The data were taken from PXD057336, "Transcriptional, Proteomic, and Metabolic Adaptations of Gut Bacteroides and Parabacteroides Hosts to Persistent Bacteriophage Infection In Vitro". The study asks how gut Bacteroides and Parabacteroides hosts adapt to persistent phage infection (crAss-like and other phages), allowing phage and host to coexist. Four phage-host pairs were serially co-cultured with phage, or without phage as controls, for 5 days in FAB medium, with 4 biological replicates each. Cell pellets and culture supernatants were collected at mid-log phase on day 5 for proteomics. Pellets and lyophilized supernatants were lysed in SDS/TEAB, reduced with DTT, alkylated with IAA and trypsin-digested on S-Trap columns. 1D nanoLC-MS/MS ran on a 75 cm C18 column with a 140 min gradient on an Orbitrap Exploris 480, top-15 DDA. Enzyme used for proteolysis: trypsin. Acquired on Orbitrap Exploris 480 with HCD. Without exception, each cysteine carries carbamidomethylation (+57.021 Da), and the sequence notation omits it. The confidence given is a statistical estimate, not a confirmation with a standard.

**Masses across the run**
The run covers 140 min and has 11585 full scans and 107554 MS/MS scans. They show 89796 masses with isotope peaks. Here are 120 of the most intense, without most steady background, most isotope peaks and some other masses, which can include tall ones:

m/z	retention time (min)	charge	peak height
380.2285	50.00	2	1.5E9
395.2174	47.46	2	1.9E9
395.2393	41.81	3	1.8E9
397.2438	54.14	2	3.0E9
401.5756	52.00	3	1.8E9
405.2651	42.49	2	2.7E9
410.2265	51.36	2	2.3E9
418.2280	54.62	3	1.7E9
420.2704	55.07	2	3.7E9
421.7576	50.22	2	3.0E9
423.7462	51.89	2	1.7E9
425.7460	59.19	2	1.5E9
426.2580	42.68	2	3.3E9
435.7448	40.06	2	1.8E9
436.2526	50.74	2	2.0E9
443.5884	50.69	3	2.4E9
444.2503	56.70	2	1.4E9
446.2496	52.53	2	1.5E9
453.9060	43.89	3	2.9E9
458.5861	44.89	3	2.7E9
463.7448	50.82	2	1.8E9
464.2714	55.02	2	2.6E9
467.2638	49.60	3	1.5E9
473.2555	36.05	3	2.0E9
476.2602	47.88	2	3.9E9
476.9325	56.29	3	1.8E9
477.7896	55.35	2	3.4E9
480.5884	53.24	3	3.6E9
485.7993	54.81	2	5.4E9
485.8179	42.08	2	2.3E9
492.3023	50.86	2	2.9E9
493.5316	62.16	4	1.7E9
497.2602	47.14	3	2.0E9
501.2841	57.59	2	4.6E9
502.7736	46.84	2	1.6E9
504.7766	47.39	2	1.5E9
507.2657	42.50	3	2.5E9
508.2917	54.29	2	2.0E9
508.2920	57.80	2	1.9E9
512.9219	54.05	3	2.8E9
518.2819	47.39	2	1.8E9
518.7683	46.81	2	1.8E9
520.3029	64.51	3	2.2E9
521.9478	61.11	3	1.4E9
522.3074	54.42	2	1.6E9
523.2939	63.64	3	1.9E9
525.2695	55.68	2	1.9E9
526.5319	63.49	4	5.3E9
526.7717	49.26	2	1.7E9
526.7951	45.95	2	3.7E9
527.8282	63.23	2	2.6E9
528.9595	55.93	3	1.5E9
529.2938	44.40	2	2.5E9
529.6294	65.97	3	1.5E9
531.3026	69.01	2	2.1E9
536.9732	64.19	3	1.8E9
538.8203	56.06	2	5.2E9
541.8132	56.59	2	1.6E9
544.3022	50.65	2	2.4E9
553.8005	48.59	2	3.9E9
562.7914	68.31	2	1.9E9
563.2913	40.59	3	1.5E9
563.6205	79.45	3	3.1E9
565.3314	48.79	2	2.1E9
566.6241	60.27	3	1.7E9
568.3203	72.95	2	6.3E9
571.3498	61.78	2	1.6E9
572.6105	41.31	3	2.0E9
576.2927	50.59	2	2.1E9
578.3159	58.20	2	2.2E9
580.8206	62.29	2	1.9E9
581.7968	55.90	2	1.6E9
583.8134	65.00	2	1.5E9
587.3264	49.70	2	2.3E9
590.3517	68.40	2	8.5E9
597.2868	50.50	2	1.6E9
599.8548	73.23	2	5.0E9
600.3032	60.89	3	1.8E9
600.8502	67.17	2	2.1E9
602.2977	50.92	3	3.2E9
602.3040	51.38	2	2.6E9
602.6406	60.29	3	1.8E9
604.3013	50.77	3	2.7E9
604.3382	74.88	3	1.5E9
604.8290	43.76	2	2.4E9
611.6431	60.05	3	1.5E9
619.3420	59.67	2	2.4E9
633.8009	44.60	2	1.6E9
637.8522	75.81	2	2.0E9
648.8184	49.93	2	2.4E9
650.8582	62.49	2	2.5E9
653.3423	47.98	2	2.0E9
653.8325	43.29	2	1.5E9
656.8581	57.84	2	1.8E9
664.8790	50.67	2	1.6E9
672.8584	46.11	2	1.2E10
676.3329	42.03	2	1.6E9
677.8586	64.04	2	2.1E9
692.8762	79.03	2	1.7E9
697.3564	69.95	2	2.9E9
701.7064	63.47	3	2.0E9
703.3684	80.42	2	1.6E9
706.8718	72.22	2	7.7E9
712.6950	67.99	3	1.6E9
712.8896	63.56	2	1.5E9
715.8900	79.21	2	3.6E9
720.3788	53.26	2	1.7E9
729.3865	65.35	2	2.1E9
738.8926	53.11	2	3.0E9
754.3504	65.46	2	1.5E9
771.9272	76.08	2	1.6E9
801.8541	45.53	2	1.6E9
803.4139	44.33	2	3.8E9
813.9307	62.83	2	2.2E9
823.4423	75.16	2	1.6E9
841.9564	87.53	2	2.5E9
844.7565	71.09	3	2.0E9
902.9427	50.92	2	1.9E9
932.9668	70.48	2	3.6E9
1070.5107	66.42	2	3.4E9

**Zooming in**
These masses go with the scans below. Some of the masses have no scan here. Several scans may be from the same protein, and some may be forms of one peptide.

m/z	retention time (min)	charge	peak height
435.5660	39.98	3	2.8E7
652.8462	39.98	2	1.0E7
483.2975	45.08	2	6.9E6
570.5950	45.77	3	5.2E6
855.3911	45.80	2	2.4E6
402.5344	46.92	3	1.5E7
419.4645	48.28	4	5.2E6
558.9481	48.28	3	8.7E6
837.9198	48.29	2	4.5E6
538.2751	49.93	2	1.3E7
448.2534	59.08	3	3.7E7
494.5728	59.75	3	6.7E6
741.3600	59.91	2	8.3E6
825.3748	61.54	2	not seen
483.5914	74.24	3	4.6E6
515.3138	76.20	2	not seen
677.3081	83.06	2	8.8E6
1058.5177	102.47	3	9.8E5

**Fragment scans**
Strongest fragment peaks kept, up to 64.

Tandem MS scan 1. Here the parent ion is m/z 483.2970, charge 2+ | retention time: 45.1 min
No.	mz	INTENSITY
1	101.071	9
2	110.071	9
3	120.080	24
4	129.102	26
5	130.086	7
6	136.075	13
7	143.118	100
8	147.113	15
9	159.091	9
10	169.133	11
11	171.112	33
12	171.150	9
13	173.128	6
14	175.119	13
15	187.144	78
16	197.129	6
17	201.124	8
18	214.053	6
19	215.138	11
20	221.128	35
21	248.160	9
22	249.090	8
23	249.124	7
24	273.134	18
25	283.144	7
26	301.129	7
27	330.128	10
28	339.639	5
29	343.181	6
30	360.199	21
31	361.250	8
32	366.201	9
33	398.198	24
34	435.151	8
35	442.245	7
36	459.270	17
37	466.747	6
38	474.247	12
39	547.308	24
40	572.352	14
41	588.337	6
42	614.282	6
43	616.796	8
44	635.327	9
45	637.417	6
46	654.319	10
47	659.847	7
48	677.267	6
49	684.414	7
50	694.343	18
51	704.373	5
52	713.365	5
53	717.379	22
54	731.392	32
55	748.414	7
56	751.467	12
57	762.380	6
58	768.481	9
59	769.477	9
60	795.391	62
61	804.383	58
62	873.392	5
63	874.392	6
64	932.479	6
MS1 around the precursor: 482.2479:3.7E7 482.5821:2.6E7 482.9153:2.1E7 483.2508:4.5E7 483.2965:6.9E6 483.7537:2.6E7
Interpreted peaks: 175.119 y1 +R, 637.417 y5, 751.467 y6 +N, 215.138 b2 +TL, 197.129 b2-H2O, 187.144 a2, 110.071 Imm-H
Peptide call: TLNHILVR
Posterior probability: 0.90
Likely interfering peptide: RGDM(ox)NSPVLVGGAR/3 at m/z 482.25, with 360.199 y4, 459.270 y5, 572.352 y6, 677.267 b6, 873.392 b8

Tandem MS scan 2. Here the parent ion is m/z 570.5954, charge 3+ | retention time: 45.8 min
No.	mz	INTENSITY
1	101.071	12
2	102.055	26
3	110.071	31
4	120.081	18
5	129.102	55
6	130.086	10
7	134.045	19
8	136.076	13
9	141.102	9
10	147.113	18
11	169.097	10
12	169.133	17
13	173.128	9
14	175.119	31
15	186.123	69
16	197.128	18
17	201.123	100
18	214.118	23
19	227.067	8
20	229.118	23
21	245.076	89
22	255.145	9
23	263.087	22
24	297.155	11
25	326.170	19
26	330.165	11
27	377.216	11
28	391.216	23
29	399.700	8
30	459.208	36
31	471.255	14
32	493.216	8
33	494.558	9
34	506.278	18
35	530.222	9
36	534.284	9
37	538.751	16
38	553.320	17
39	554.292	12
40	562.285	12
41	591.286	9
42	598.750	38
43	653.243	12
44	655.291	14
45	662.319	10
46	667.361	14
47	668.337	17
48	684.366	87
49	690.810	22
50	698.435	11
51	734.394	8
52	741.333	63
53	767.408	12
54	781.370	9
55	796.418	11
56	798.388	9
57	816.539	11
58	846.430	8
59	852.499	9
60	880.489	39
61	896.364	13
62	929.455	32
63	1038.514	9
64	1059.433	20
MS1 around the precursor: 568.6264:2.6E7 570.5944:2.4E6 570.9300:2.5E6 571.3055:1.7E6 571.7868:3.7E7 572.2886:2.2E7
Interpreted peaks: 175.119 y1 +R, 493.216 y4 +TCG, 653.243 y5 +C, 896.364 y7 +DK, 1059.433 y8 +Y, 530.222 y8++, 598.750 y9++ +H, 655.291 y10++ +L, 690.810 y11++ +A, 741.333 y12++ +T, 494.558 y12+++, 229.118 b2 +DL, 330.165 b3 +T, 201.123 a2, 110.071 Imm-H, 136.076 Imm-Y
Peptide call: DLTALHYDKCTCGR
Posterior probability: 0.99

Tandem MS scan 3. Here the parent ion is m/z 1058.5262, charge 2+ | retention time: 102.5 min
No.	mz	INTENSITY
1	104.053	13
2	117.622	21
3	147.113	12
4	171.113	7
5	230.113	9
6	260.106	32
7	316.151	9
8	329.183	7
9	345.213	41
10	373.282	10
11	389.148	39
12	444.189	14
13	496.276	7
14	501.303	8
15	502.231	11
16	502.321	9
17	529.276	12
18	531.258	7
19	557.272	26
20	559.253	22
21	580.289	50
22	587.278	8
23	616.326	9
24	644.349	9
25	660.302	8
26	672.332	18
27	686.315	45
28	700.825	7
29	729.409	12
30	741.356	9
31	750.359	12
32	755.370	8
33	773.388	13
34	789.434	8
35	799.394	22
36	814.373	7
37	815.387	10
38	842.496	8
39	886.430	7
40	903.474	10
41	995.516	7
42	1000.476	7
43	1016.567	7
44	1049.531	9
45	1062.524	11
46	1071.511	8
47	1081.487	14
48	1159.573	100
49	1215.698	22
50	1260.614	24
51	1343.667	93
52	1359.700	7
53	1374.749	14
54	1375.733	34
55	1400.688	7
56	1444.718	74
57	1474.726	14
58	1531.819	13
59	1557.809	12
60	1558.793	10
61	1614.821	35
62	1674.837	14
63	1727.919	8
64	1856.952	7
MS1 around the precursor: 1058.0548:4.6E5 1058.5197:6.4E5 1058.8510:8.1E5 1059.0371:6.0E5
Interpreted peaks: 147.113 y1 +K, 789.434 y7, 903.474 y8 +N, 1016.567 y9 +I, 1343.667 y12 +PDD, 1444.718 y13 +T, 1557.809 y14 +I, 1614.821 y15 +G, 1727.919 y16 +L, 1856.952 y17 +E, 260.106 b2 +MQ, 389.148 b3 +E, 502.231 b4 +L, 559.253 b5 +G, 672.332 b6 +I, 773.388 b7 +T, 799.394 y15-NH3++, 755.370 b7-H2O, 531.258 a5, 1049.531 prec-H2O++, 316.151 int(SID), 104.053 Imm-M
Peptide call: MQELGITPDDINSIDDIVK
Posterior probability: 0.99
Likely interfering peptide: QATSAQVEANASQNVSIDVTPPANVEAGNYK/3 at m/z 1058.51, with 587.278 b6, 815.387 b8, 886.430 b9, 1062.524 y10, 1071.511 b11, 1159.573 y11, 1260.614 y12, 1674.837 y16

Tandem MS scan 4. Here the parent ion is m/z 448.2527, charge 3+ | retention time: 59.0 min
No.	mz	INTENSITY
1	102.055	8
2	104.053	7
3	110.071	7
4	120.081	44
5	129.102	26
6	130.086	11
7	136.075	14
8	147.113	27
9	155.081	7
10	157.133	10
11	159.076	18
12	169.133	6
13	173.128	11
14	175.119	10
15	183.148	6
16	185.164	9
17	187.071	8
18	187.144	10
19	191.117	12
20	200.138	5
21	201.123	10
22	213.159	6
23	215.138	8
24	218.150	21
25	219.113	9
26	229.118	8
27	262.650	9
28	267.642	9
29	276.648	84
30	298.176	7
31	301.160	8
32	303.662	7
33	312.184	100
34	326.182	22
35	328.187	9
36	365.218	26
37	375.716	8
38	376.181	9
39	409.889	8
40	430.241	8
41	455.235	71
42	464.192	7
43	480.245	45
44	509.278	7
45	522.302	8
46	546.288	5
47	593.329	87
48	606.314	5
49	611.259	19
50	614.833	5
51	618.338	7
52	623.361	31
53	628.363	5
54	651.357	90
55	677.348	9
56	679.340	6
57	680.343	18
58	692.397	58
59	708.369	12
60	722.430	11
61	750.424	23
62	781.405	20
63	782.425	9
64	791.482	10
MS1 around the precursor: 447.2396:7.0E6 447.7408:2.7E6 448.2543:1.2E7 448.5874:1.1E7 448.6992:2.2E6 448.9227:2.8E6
Interpreted peaks: 147.113 y1 +K, 218.150 y2 +A, 365.218 y3 +F, 480.245 y4 +D, 593.329 y5 +L, 692.397 y6 +V, 628.363 y12++, 301.160 b3 +SGR, 455.235 b5 +PG, 276.648 b6++ +P, 651.357 b7 +V, 326.182 b7++, 750.424 b8 +V, 375.716 b8++, 129.102 y1-H2O, 130.086 y1-NH3, 200.138 y2-H2O, 201.123 y2-NH3, 219.113 b5-H2O++, 267.642 b6-H2O++, 623.361 a7, 722.430 a8, 155.081 int(PG), 185.164 int(VL-CO), 213.159 int(VL), 229.118 int(LD), 328.187 int(VLD), 120.081 Imm-F
Peptide call: SGRPGPVVLDFAK
Posterior probability: 0.99

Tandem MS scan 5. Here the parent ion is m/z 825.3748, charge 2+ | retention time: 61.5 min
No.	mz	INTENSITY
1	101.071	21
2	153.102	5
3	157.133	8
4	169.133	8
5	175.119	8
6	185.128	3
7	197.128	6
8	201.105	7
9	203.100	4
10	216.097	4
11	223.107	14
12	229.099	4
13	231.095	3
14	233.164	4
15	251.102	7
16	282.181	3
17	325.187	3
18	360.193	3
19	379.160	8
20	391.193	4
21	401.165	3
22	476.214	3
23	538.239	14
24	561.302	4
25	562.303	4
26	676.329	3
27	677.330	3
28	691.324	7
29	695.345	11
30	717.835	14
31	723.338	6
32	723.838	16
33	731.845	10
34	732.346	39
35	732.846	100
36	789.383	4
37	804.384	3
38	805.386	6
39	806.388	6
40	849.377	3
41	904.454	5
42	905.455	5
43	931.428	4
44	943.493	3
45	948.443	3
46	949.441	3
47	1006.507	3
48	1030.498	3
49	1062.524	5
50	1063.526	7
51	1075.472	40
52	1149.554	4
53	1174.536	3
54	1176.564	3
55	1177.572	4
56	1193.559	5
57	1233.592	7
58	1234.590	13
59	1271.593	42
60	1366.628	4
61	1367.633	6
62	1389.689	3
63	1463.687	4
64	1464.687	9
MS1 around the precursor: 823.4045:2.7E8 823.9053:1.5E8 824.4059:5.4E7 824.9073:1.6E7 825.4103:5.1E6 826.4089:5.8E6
Interpreted peaks: 175.119 y1 +R, 849.377 y7, 1075.472 y9 +PE, 538.239 y9++, 1174.536 y10 +V, 1271.593 y11 +P, 251.102 b2 +SY, 379.160 b3 +Q, 476.214 b4 +P, 691.324 y12-H2O++, 223.107 a2, 325.187 int(QPV), 101.071 Imm-Q
Peptide call: SYQPVPEMDEEAVR
Posterior probability: 0.90

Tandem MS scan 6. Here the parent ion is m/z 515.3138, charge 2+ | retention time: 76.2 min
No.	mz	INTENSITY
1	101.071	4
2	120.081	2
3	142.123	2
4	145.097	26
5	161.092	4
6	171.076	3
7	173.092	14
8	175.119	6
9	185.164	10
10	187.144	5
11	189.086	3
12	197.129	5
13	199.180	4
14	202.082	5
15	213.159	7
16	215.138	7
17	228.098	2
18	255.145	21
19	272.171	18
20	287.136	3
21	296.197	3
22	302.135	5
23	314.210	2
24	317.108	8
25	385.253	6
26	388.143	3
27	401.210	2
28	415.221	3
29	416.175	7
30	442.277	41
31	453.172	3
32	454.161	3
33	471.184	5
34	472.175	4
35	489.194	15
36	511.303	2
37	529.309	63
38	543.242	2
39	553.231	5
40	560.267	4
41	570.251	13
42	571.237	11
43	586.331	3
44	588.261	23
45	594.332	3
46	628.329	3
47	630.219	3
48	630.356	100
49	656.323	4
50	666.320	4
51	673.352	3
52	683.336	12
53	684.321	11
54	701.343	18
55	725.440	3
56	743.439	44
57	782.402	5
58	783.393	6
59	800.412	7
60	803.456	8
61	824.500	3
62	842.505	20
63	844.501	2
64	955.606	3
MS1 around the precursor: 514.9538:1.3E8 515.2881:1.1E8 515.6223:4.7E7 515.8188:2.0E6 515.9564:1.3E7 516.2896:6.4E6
Interpreted peaks: -
Peptide call: none found
A peptide near this m/z would explain some peaks: TANSDVIVITSGIPR/3 at m/z 514.95, with 173.092 b2, 175.119 y1, 272.171 y2, 287.136 b3, 385.253 y3, 442.277 y4, 489.194 b5, 529.309 y5, 588.261 b6, 630.356 y6, 701.343 b7, 743.439 y7, 800.412 b8, 842.505 y8

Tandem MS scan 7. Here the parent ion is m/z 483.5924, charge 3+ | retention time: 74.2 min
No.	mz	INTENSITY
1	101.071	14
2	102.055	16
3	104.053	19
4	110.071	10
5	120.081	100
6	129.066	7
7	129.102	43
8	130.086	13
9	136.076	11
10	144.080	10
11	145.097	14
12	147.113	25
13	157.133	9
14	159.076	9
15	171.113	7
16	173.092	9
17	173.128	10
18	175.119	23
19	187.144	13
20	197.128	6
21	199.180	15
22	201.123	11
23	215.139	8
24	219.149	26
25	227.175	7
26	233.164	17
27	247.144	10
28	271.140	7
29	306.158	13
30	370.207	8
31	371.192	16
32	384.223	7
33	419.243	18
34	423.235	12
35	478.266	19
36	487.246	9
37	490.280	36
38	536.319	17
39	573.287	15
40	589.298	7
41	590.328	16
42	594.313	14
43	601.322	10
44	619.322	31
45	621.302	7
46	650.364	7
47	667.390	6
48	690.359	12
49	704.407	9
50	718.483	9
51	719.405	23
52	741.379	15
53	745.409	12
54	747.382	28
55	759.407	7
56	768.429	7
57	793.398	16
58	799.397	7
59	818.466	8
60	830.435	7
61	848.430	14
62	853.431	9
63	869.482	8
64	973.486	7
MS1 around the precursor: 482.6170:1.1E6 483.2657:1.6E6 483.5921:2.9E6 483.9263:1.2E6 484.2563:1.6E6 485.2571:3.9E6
Interpreted peaks: 175.119 y1 +R, 306.158 y2 +M, 419.243 y3 +L, 490.280 y4 +A, 619.322 y5 +E, 690.359 y6 +A, 747.382 y7 +G, 848.430 y8 +T, 759.407 b7, 650.364 y12-H2O++, 102.055 Imm-E, 104.053 Imm-M
Peptide call: MKDIITGAEALMR
Posterior probability: 0.95

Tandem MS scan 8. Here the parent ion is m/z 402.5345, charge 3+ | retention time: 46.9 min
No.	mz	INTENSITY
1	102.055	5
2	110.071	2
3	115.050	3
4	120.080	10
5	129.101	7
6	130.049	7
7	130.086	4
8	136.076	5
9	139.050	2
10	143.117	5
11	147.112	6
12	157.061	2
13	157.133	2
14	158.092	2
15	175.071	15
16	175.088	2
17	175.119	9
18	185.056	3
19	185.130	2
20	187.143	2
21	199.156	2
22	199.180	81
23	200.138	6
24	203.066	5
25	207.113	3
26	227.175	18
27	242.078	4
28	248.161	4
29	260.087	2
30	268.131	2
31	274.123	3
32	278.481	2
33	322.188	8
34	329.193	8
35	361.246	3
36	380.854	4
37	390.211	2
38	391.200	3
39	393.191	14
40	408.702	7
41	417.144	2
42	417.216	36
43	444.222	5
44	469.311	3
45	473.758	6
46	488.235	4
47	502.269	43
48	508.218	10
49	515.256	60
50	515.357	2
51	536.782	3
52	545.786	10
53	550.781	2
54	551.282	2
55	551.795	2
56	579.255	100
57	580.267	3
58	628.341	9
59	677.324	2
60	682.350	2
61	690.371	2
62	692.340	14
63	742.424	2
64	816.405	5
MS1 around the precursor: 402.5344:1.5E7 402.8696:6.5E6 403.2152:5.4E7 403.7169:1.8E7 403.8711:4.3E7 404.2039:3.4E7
Interpreted peaks: 175.119 y1 +R, 322.188 y2 +F, 580.267 y4 +EE, 417.216 y6++ +PR, 473.758 y7++ +L, 502.269 y8++ +G, 545.786 y9++ +S, 203.066 b2 +DS, 260.087 b3 +G, 158.092 y1-NH3, 816.405 y6-NH3, 408.702 y6-NH3++, 536.782 y9-H2O++, 185.056 b2-H2O, 242.078 b3-H2O, 175.071 a2, 102.055 Imm-E, 120.080 Imm-F
Peptide call: DSGLPREEFR
Posterior probability: 0.99
Likely interfering peptide: LIADAM(ox)R/2 at m/z 403.21, with 227.175 b2, 393.191 y3, 508.218 y4, 579.255 y5, 692.340 y6

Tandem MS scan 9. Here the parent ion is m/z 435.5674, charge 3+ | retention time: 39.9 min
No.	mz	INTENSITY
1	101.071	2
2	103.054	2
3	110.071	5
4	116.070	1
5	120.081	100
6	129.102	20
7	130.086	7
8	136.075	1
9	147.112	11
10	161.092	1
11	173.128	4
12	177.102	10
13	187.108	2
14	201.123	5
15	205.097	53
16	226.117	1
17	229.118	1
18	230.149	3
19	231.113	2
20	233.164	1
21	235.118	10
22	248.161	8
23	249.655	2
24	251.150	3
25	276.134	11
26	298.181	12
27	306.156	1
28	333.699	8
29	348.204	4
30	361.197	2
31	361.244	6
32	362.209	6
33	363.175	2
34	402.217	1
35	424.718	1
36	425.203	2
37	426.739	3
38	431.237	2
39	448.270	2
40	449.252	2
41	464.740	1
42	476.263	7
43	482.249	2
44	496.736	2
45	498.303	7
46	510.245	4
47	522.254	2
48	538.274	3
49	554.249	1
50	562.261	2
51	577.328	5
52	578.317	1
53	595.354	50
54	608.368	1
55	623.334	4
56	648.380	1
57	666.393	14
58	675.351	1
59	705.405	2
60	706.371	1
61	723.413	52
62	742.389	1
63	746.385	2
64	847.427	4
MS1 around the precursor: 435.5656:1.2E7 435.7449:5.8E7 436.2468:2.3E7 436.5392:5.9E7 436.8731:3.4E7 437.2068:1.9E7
Interpreted peaks: 147.112 y1 +K, 425.203 y3 +YD, 562.261 y4 +H, 675.351 y5 +L, 746.385 y6 +A, 847.427 y7 +T, 538.274 y9++ +DL, 230.149 b2 +TK, 129.102 y1-H2O, 130.086 y1-NH3, 110.071 Imm-H, 136.075 Imm-Y
Peptide call: TKDLTALHYDK
Posterior probability: 0.90
Likely interfering peptide: FGAPHITK/2 at m/z 435.74, with 205.097 b2, 248.161 y2, 276.134 b3, 361.244 y3, 498.303 y4, 510.245 b5, 595.354 y5, 623.334 b6, 666.393 y6, 723.413 y7

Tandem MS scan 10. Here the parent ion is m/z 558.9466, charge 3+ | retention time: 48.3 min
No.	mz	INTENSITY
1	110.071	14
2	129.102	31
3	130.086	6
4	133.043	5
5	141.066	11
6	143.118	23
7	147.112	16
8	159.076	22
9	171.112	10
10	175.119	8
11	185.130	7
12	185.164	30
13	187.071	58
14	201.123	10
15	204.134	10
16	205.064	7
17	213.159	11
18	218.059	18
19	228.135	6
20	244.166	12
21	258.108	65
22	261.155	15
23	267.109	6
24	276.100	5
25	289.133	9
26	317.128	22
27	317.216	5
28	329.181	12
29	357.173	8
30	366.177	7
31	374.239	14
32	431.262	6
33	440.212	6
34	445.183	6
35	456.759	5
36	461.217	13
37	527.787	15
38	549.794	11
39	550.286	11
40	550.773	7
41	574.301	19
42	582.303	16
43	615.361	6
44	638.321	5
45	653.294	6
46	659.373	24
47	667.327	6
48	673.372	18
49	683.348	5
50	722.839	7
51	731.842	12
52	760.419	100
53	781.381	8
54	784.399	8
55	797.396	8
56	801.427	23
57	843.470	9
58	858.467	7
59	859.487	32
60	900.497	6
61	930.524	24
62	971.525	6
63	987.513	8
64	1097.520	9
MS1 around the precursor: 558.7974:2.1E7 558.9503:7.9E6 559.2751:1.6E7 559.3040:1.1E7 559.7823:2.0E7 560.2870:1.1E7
Interpreted peaks: 175.119 y1 +R, 582.303 y4 +PFY, 683.348 y5 +T, 797.396 y6 +N, 1097.520 y8 +YH, 667.327 y10++ +HV, 731.842 y11++ +E, 781.381 y12++ +V, 213.159 b2 +IV, 722.839 y11-H2O++, 185.164 a2, 110.071 Imm-H
Peptide call: IVEHVYHNTPFYR
Posterior probability: 0.90
Likely interfering peptide: CGVQVIGCPK/2 at m/z 559.28, with 147.112 y1, 218.059 b2, 244.166 y2, 317.128 b3, 445.183 b4, 461.217 y4, 574.301 y5, 673.372 y6, 801.427 y7, 900.497 y8

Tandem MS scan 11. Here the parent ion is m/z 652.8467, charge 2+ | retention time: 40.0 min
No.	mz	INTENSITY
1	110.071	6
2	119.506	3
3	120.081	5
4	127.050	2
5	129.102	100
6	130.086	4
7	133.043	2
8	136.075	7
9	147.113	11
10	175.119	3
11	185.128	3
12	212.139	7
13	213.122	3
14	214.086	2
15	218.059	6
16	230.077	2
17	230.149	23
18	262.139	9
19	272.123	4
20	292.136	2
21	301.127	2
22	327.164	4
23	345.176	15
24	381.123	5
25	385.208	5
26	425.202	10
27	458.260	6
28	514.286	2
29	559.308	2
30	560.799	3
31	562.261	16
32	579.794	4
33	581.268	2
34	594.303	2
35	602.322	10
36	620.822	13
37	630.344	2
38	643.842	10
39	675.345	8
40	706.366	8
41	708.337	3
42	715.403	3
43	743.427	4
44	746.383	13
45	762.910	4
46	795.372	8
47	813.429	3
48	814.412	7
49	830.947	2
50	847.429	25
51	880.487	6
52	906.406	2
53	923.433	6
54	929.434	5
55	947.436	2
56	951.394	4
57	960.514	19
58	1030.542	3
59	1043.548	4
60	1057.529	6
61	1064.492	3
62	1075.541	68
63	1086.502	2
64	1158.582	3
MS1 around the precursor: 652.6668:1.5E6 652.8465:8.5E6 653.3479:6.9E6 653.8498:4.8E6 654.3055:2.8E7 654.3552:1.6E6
Same neutral mass as scan 9, in a different charge state and at about the same time. The peaks in common include that scan's b2, y1, y3, y4, y5, y6 and y7.
Interpreted peaks: 147.113 y1 +K, 262.139 y2 +D, 425.202 y3 +Y, 562.261 y4 +H, 675.345 y5 +L, 746.383 y6 +A, 847.429 y7 +T, 960.514 y8 +L, 1075.541 y9 +D, 602.322 y10++ +K, 230.149 b2 +TK, 345.176 b3 +D, 458.260 b4 +L, 559.308 b5 +T, 630.344 b6 +A, 743.427 b7 +L, 880.487 b8 +H, 1043.548 b9 +Y, 1158.582 b10 +D, 579.794 b10++, 129.102 y1-H2O, 130.086 y1-NH3, 1057.529 y9-H2O, 212.139 b2-H2O, 213.122 b2-NH3, 327.164 b3-H2O, 643.842 prec-H2O++, 185.128 int(AL), 301.127 int(HY), 110.071 Imm-H, 136.075 Imm-Y
Peptide call: TKDLTALHYDK
Posterior probability: 0.99

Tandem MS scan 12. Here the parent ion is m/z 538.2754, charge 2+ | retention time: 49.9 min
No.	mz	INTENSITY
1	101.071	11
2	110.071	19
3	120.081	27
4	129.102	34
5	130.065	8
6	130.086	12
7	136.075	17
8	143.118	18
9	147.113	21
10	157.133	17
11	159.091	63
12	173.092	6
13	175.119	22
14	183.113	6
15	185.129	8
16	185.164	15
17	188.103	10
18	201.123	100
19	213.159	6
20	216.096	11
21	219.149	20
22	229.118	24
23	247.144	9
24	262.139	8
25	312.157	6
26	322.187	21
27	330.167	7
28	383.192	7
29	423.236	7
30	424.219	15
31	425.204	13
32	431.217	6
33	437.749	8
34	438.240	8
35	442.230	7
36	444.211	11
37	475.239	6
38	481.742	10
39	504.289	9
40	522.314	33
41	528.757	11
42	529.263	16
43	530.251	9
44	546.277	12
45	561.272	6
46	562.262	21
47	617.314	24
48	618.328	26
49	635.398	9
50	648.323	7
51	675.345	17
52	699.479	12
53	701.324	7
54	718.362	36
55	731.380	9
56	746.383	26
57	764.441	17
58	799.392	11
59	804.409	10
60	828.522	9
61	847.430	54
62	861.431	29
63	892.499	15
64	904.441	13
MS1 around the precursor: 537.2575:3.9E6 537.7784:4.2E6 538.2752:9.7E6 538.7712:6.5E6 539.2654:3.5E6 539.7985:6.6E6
Relative to scan 11, the neutral mass is about 229.14 Da lighter. Shared peaks include scan 11's y1, y2, y3, y4, y5, y6 and y7. Moved by the same mass: that scan's b4 to 229.118 (b2 here), b5 to 330.167 (b3 here).
Interpreted peaks: 147.113 y1 +K, 262.139 y2 +D, 425.204 y3 +Y, 562.262 y4 +H, 675.345 y5 +L, 746.383 y6 +A, 847.430 y7 +T, 424.219 y7++, 229.118 b2 +DL, 330.167 b3 +T, 129.102 y1-H2O, 130.086 y1-NH3, 312.157 b3-H2O, 383.192 b4-H2O, 201.123 a2, 322.187 int(ALH), 423.236 int(TALH), 110.071 Imm-H, 136.075 Imm-Y
Peptide call: DLTALHYDK
Posterior probability: 0.99

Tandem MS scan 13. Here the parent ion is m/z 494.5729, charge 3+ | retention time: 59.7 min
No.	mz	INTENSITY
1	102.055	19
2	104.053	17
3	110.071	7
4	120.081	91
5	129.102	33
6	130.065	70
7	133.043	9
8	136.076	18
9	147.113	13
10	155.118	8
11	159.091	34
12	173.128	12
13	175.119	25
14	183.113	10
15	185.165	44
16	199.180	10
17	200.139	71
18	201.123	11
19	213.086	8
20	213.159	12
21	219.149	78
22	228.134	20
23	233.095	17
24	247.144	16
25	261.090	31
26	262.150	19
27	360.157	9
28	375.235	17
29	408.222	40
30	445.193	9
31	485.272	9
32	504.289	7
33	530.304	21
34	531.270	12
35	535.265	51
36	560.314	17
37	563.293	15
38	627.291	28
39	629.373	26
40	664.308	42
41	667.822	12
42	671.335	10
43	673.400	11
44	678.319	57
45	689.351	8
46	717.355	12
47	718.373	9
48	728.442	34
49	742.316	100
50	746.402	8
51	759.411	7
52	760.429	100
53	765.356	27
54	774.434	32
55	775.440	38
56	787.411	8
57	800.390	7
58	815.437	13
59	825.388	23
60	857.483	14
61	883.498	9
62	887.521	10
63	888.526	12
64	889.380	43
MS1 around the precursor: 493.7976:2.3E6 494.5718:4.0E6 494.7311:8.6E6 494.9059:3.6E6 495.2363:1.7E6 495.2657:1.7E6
Interpreted peaks: 175.119 y1 +R, 262.150 y2 +S, 375.235 y3 +L, 535.265 y4 +C, 664.308 y5 +E, 765.356 y6 +T, 717.355 b6, 800.390 b7-H2O, 102.055 Imm-E, 133.043 Imm-C(cam), 159.091 Imm-W
Peptide call: KDLSSWTECLSR
Posterior probability: 0.99

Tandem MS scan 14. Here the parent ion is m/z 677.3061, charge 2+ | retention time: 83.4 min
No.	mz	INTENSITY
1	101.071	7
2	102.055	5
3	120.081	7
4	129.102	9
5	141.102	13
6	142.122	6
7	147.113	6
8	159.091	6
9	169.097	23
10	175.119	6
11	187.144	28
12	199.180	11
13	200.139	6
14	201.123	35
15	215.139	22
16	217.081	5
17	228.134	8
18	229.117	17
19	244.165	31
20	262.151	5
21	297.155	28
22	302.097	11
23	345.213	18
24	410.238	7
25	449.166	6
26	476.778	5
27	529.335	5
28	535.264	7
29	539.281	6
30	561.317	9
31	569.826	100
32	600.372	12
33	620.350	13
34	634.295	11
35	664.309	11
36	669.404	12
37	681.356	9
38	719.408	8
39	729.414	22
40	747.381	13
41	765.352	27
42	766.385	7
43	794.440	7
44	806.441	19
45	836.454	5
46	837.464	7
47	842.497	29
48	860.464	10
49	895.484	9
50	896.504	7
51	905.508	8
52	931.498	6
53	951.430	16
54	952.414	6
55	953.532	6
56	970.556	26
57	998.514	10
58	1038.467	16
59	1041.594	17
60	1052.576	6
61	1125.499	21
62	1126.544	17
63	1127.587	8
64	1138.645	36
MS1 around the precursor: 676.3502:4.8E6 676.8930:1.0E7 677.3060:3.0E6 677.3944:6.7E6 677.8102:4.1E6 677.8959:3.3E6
Compared with scan 13, the neutral mass is about 128.10 Da lighter. The peaks in common include scan 13's y1, y2, y4, y5 and y6.
Interpreted peaks: 175.119 y1 +R, 262.151 y2 +S, 535.264 y4 +CL, 664.309 y5 +E, 765.352 y6 +T, 951.430 y7 +W, 1038.467 y8 +S, 1125.499 y9 +S, 229.117 b2 +DL, 201.123 a2, 102.055 Imm-E, 159.091 Imm-W
Peptide call: DLSSWTECLSR
Posterior probability: 0.99
Likely interfering peptide: ITPAQLEAAITPK/2 at m/z 676.89, with 147.113 y1, 215.139 b2, 244.165 y2, 345.213 y3, 529.335 y5, 600.372 y6, 729.414 y7, 842.497 y8, 895.484 b9, 970.556 y9, 1041.594 y10, 1138.645 y11

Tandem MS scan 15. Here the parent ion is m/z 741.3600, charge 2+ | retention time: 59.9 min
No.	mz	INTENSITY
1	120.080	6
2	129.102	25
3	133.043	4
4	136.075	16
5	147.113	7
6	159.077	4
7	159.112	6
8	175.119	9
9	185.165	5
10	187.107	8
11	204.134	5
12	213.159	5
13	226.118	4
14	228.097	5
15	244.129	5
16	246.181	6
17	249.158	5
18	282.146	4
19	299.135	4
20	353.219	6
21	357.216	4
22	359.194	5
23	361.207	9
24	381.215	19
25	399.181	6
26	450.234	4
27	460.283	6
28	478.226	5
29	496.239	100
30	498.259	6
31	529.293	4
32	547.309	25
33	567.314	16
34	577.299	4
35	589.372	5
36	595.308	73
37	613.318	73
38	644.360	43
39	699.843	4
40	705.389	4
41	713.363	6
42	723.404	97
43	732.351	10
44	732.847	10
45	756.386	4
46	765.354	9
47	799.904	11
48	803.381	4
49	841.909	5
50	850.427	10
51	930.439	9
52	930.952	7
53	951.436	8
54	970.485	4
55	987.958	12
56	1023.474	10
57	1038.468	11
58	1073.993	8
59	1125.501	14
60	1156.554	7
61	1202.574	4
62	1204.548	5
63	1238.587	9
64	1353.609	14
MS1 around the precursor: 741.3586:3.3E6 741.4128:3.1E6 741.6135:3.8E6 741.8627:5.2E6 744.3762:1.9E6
Compared with scan 14, the neutral mass is about 128.11 Da heavier. Recurring here: scan 14's y1, y6, y7, y8 and y9. Moved by the same mass: that scan's b2 to 357.216 (b3 here).
Interpreted peaks: 175.119 y1 +R, 765.354 y6, 951.436 y7 +W, 1038.468 y8 +S, 1125.501 y9 +S, 1238.587 y10 +L, 1353.609 y11 +D, 244.129 b2 +KD, 357.216 b3 +L, 226.118 b2-H2O, 732.351 prec-H2O++, 732.847 prec-NH3++, 133.043 Imm-C(cam)
Peptide call: KDLSSWTECLSR
Posterior probability: 0.90

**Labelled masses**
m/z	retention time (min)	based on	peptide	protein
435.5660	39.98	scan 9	TKDLTALHYDK	Phenylacetate-coenzyme A ligase (A0AB37MF52)
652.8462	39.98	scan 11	TKDLTALHYDK	Phenylacetate-coenzyme A ligase (A0AB37MF52)
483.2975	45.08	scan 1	TLNHILVR	ilvB
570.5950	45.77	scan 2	DLTALHYDKCTCGR	Phenylacetate-coenzyme A ligase (A0AB37MF52)
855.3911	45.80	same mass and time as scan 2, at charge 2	DLTALHYDKCTCGR	Phenylacetate-coenzyme A ligase (A0AB37MF52)
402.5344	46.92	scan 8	DSGLPREEFR	Phenylacetate-coenzyme A ligase (A0AB37MF52)
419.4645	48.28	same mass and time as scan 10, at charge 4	IVEHVYHNTPFYR	Phenylacetate-coenzyme A ligase (A0AB37MF52)
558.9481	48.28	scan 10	IVEHVYHNTPFYR	Phenylacetate-coenzyme A ligase (A0AB37MF52)
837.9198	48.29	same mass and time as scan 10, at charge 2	IVEHVYHNTPFYR	Phenylacetate-coenzyme A ligase (A0AB37MF52)
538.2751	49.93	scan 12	DLTALHYDK	Phenylacetate-coenzyme A ligase (A0AB37MF52)
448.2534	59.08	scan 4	SGRPGPVVLDFAK	ilvB
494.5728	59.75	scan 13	KDLSSWTECLSR	Phenylacetate-coenzyme A ligase (A0AB37MF52)
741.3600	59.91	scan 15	KDLSSWTECLSR	Phenylacetate-coenzyme A ligase (A0AB37MF52)
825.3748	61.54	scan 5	SYQPVPEMDEEAVR	ilvB
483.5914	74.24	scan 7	MKDIITGAEALMR	ilvB
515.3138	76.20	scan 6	unknown	-
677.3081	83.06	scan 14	DLSSWTECLSR	Phenylacetate-coenzyme A ligase (A0AB37MF52)
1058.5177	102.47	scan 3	MQELGITPDDINSIDDIVK	Phenylacetate-coenzyme A ligase (A0AB37MF52)

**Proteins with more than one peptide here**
- Scans 1, 4, 5 and 7: 4 peptides of Acetolactate synthase (ilvB, A0A4V1YTV1, Bacteroides intestinalis). These scans cover residues 1-13, 44-51, 153-165 and 184-197 of its 564 residues.
- Scans 2, 3, 8, 9, 10, 11, 12, 13, 14 and 15: 8 peptides of Phenylacetate-coenzyme A ligase (DWZ32_08155, A0AB37MF52, Bacteroides intestinalis). These scans cover residues 26-38, 41-59, 105-116, 194-203 and 299-314 of its 432 residues.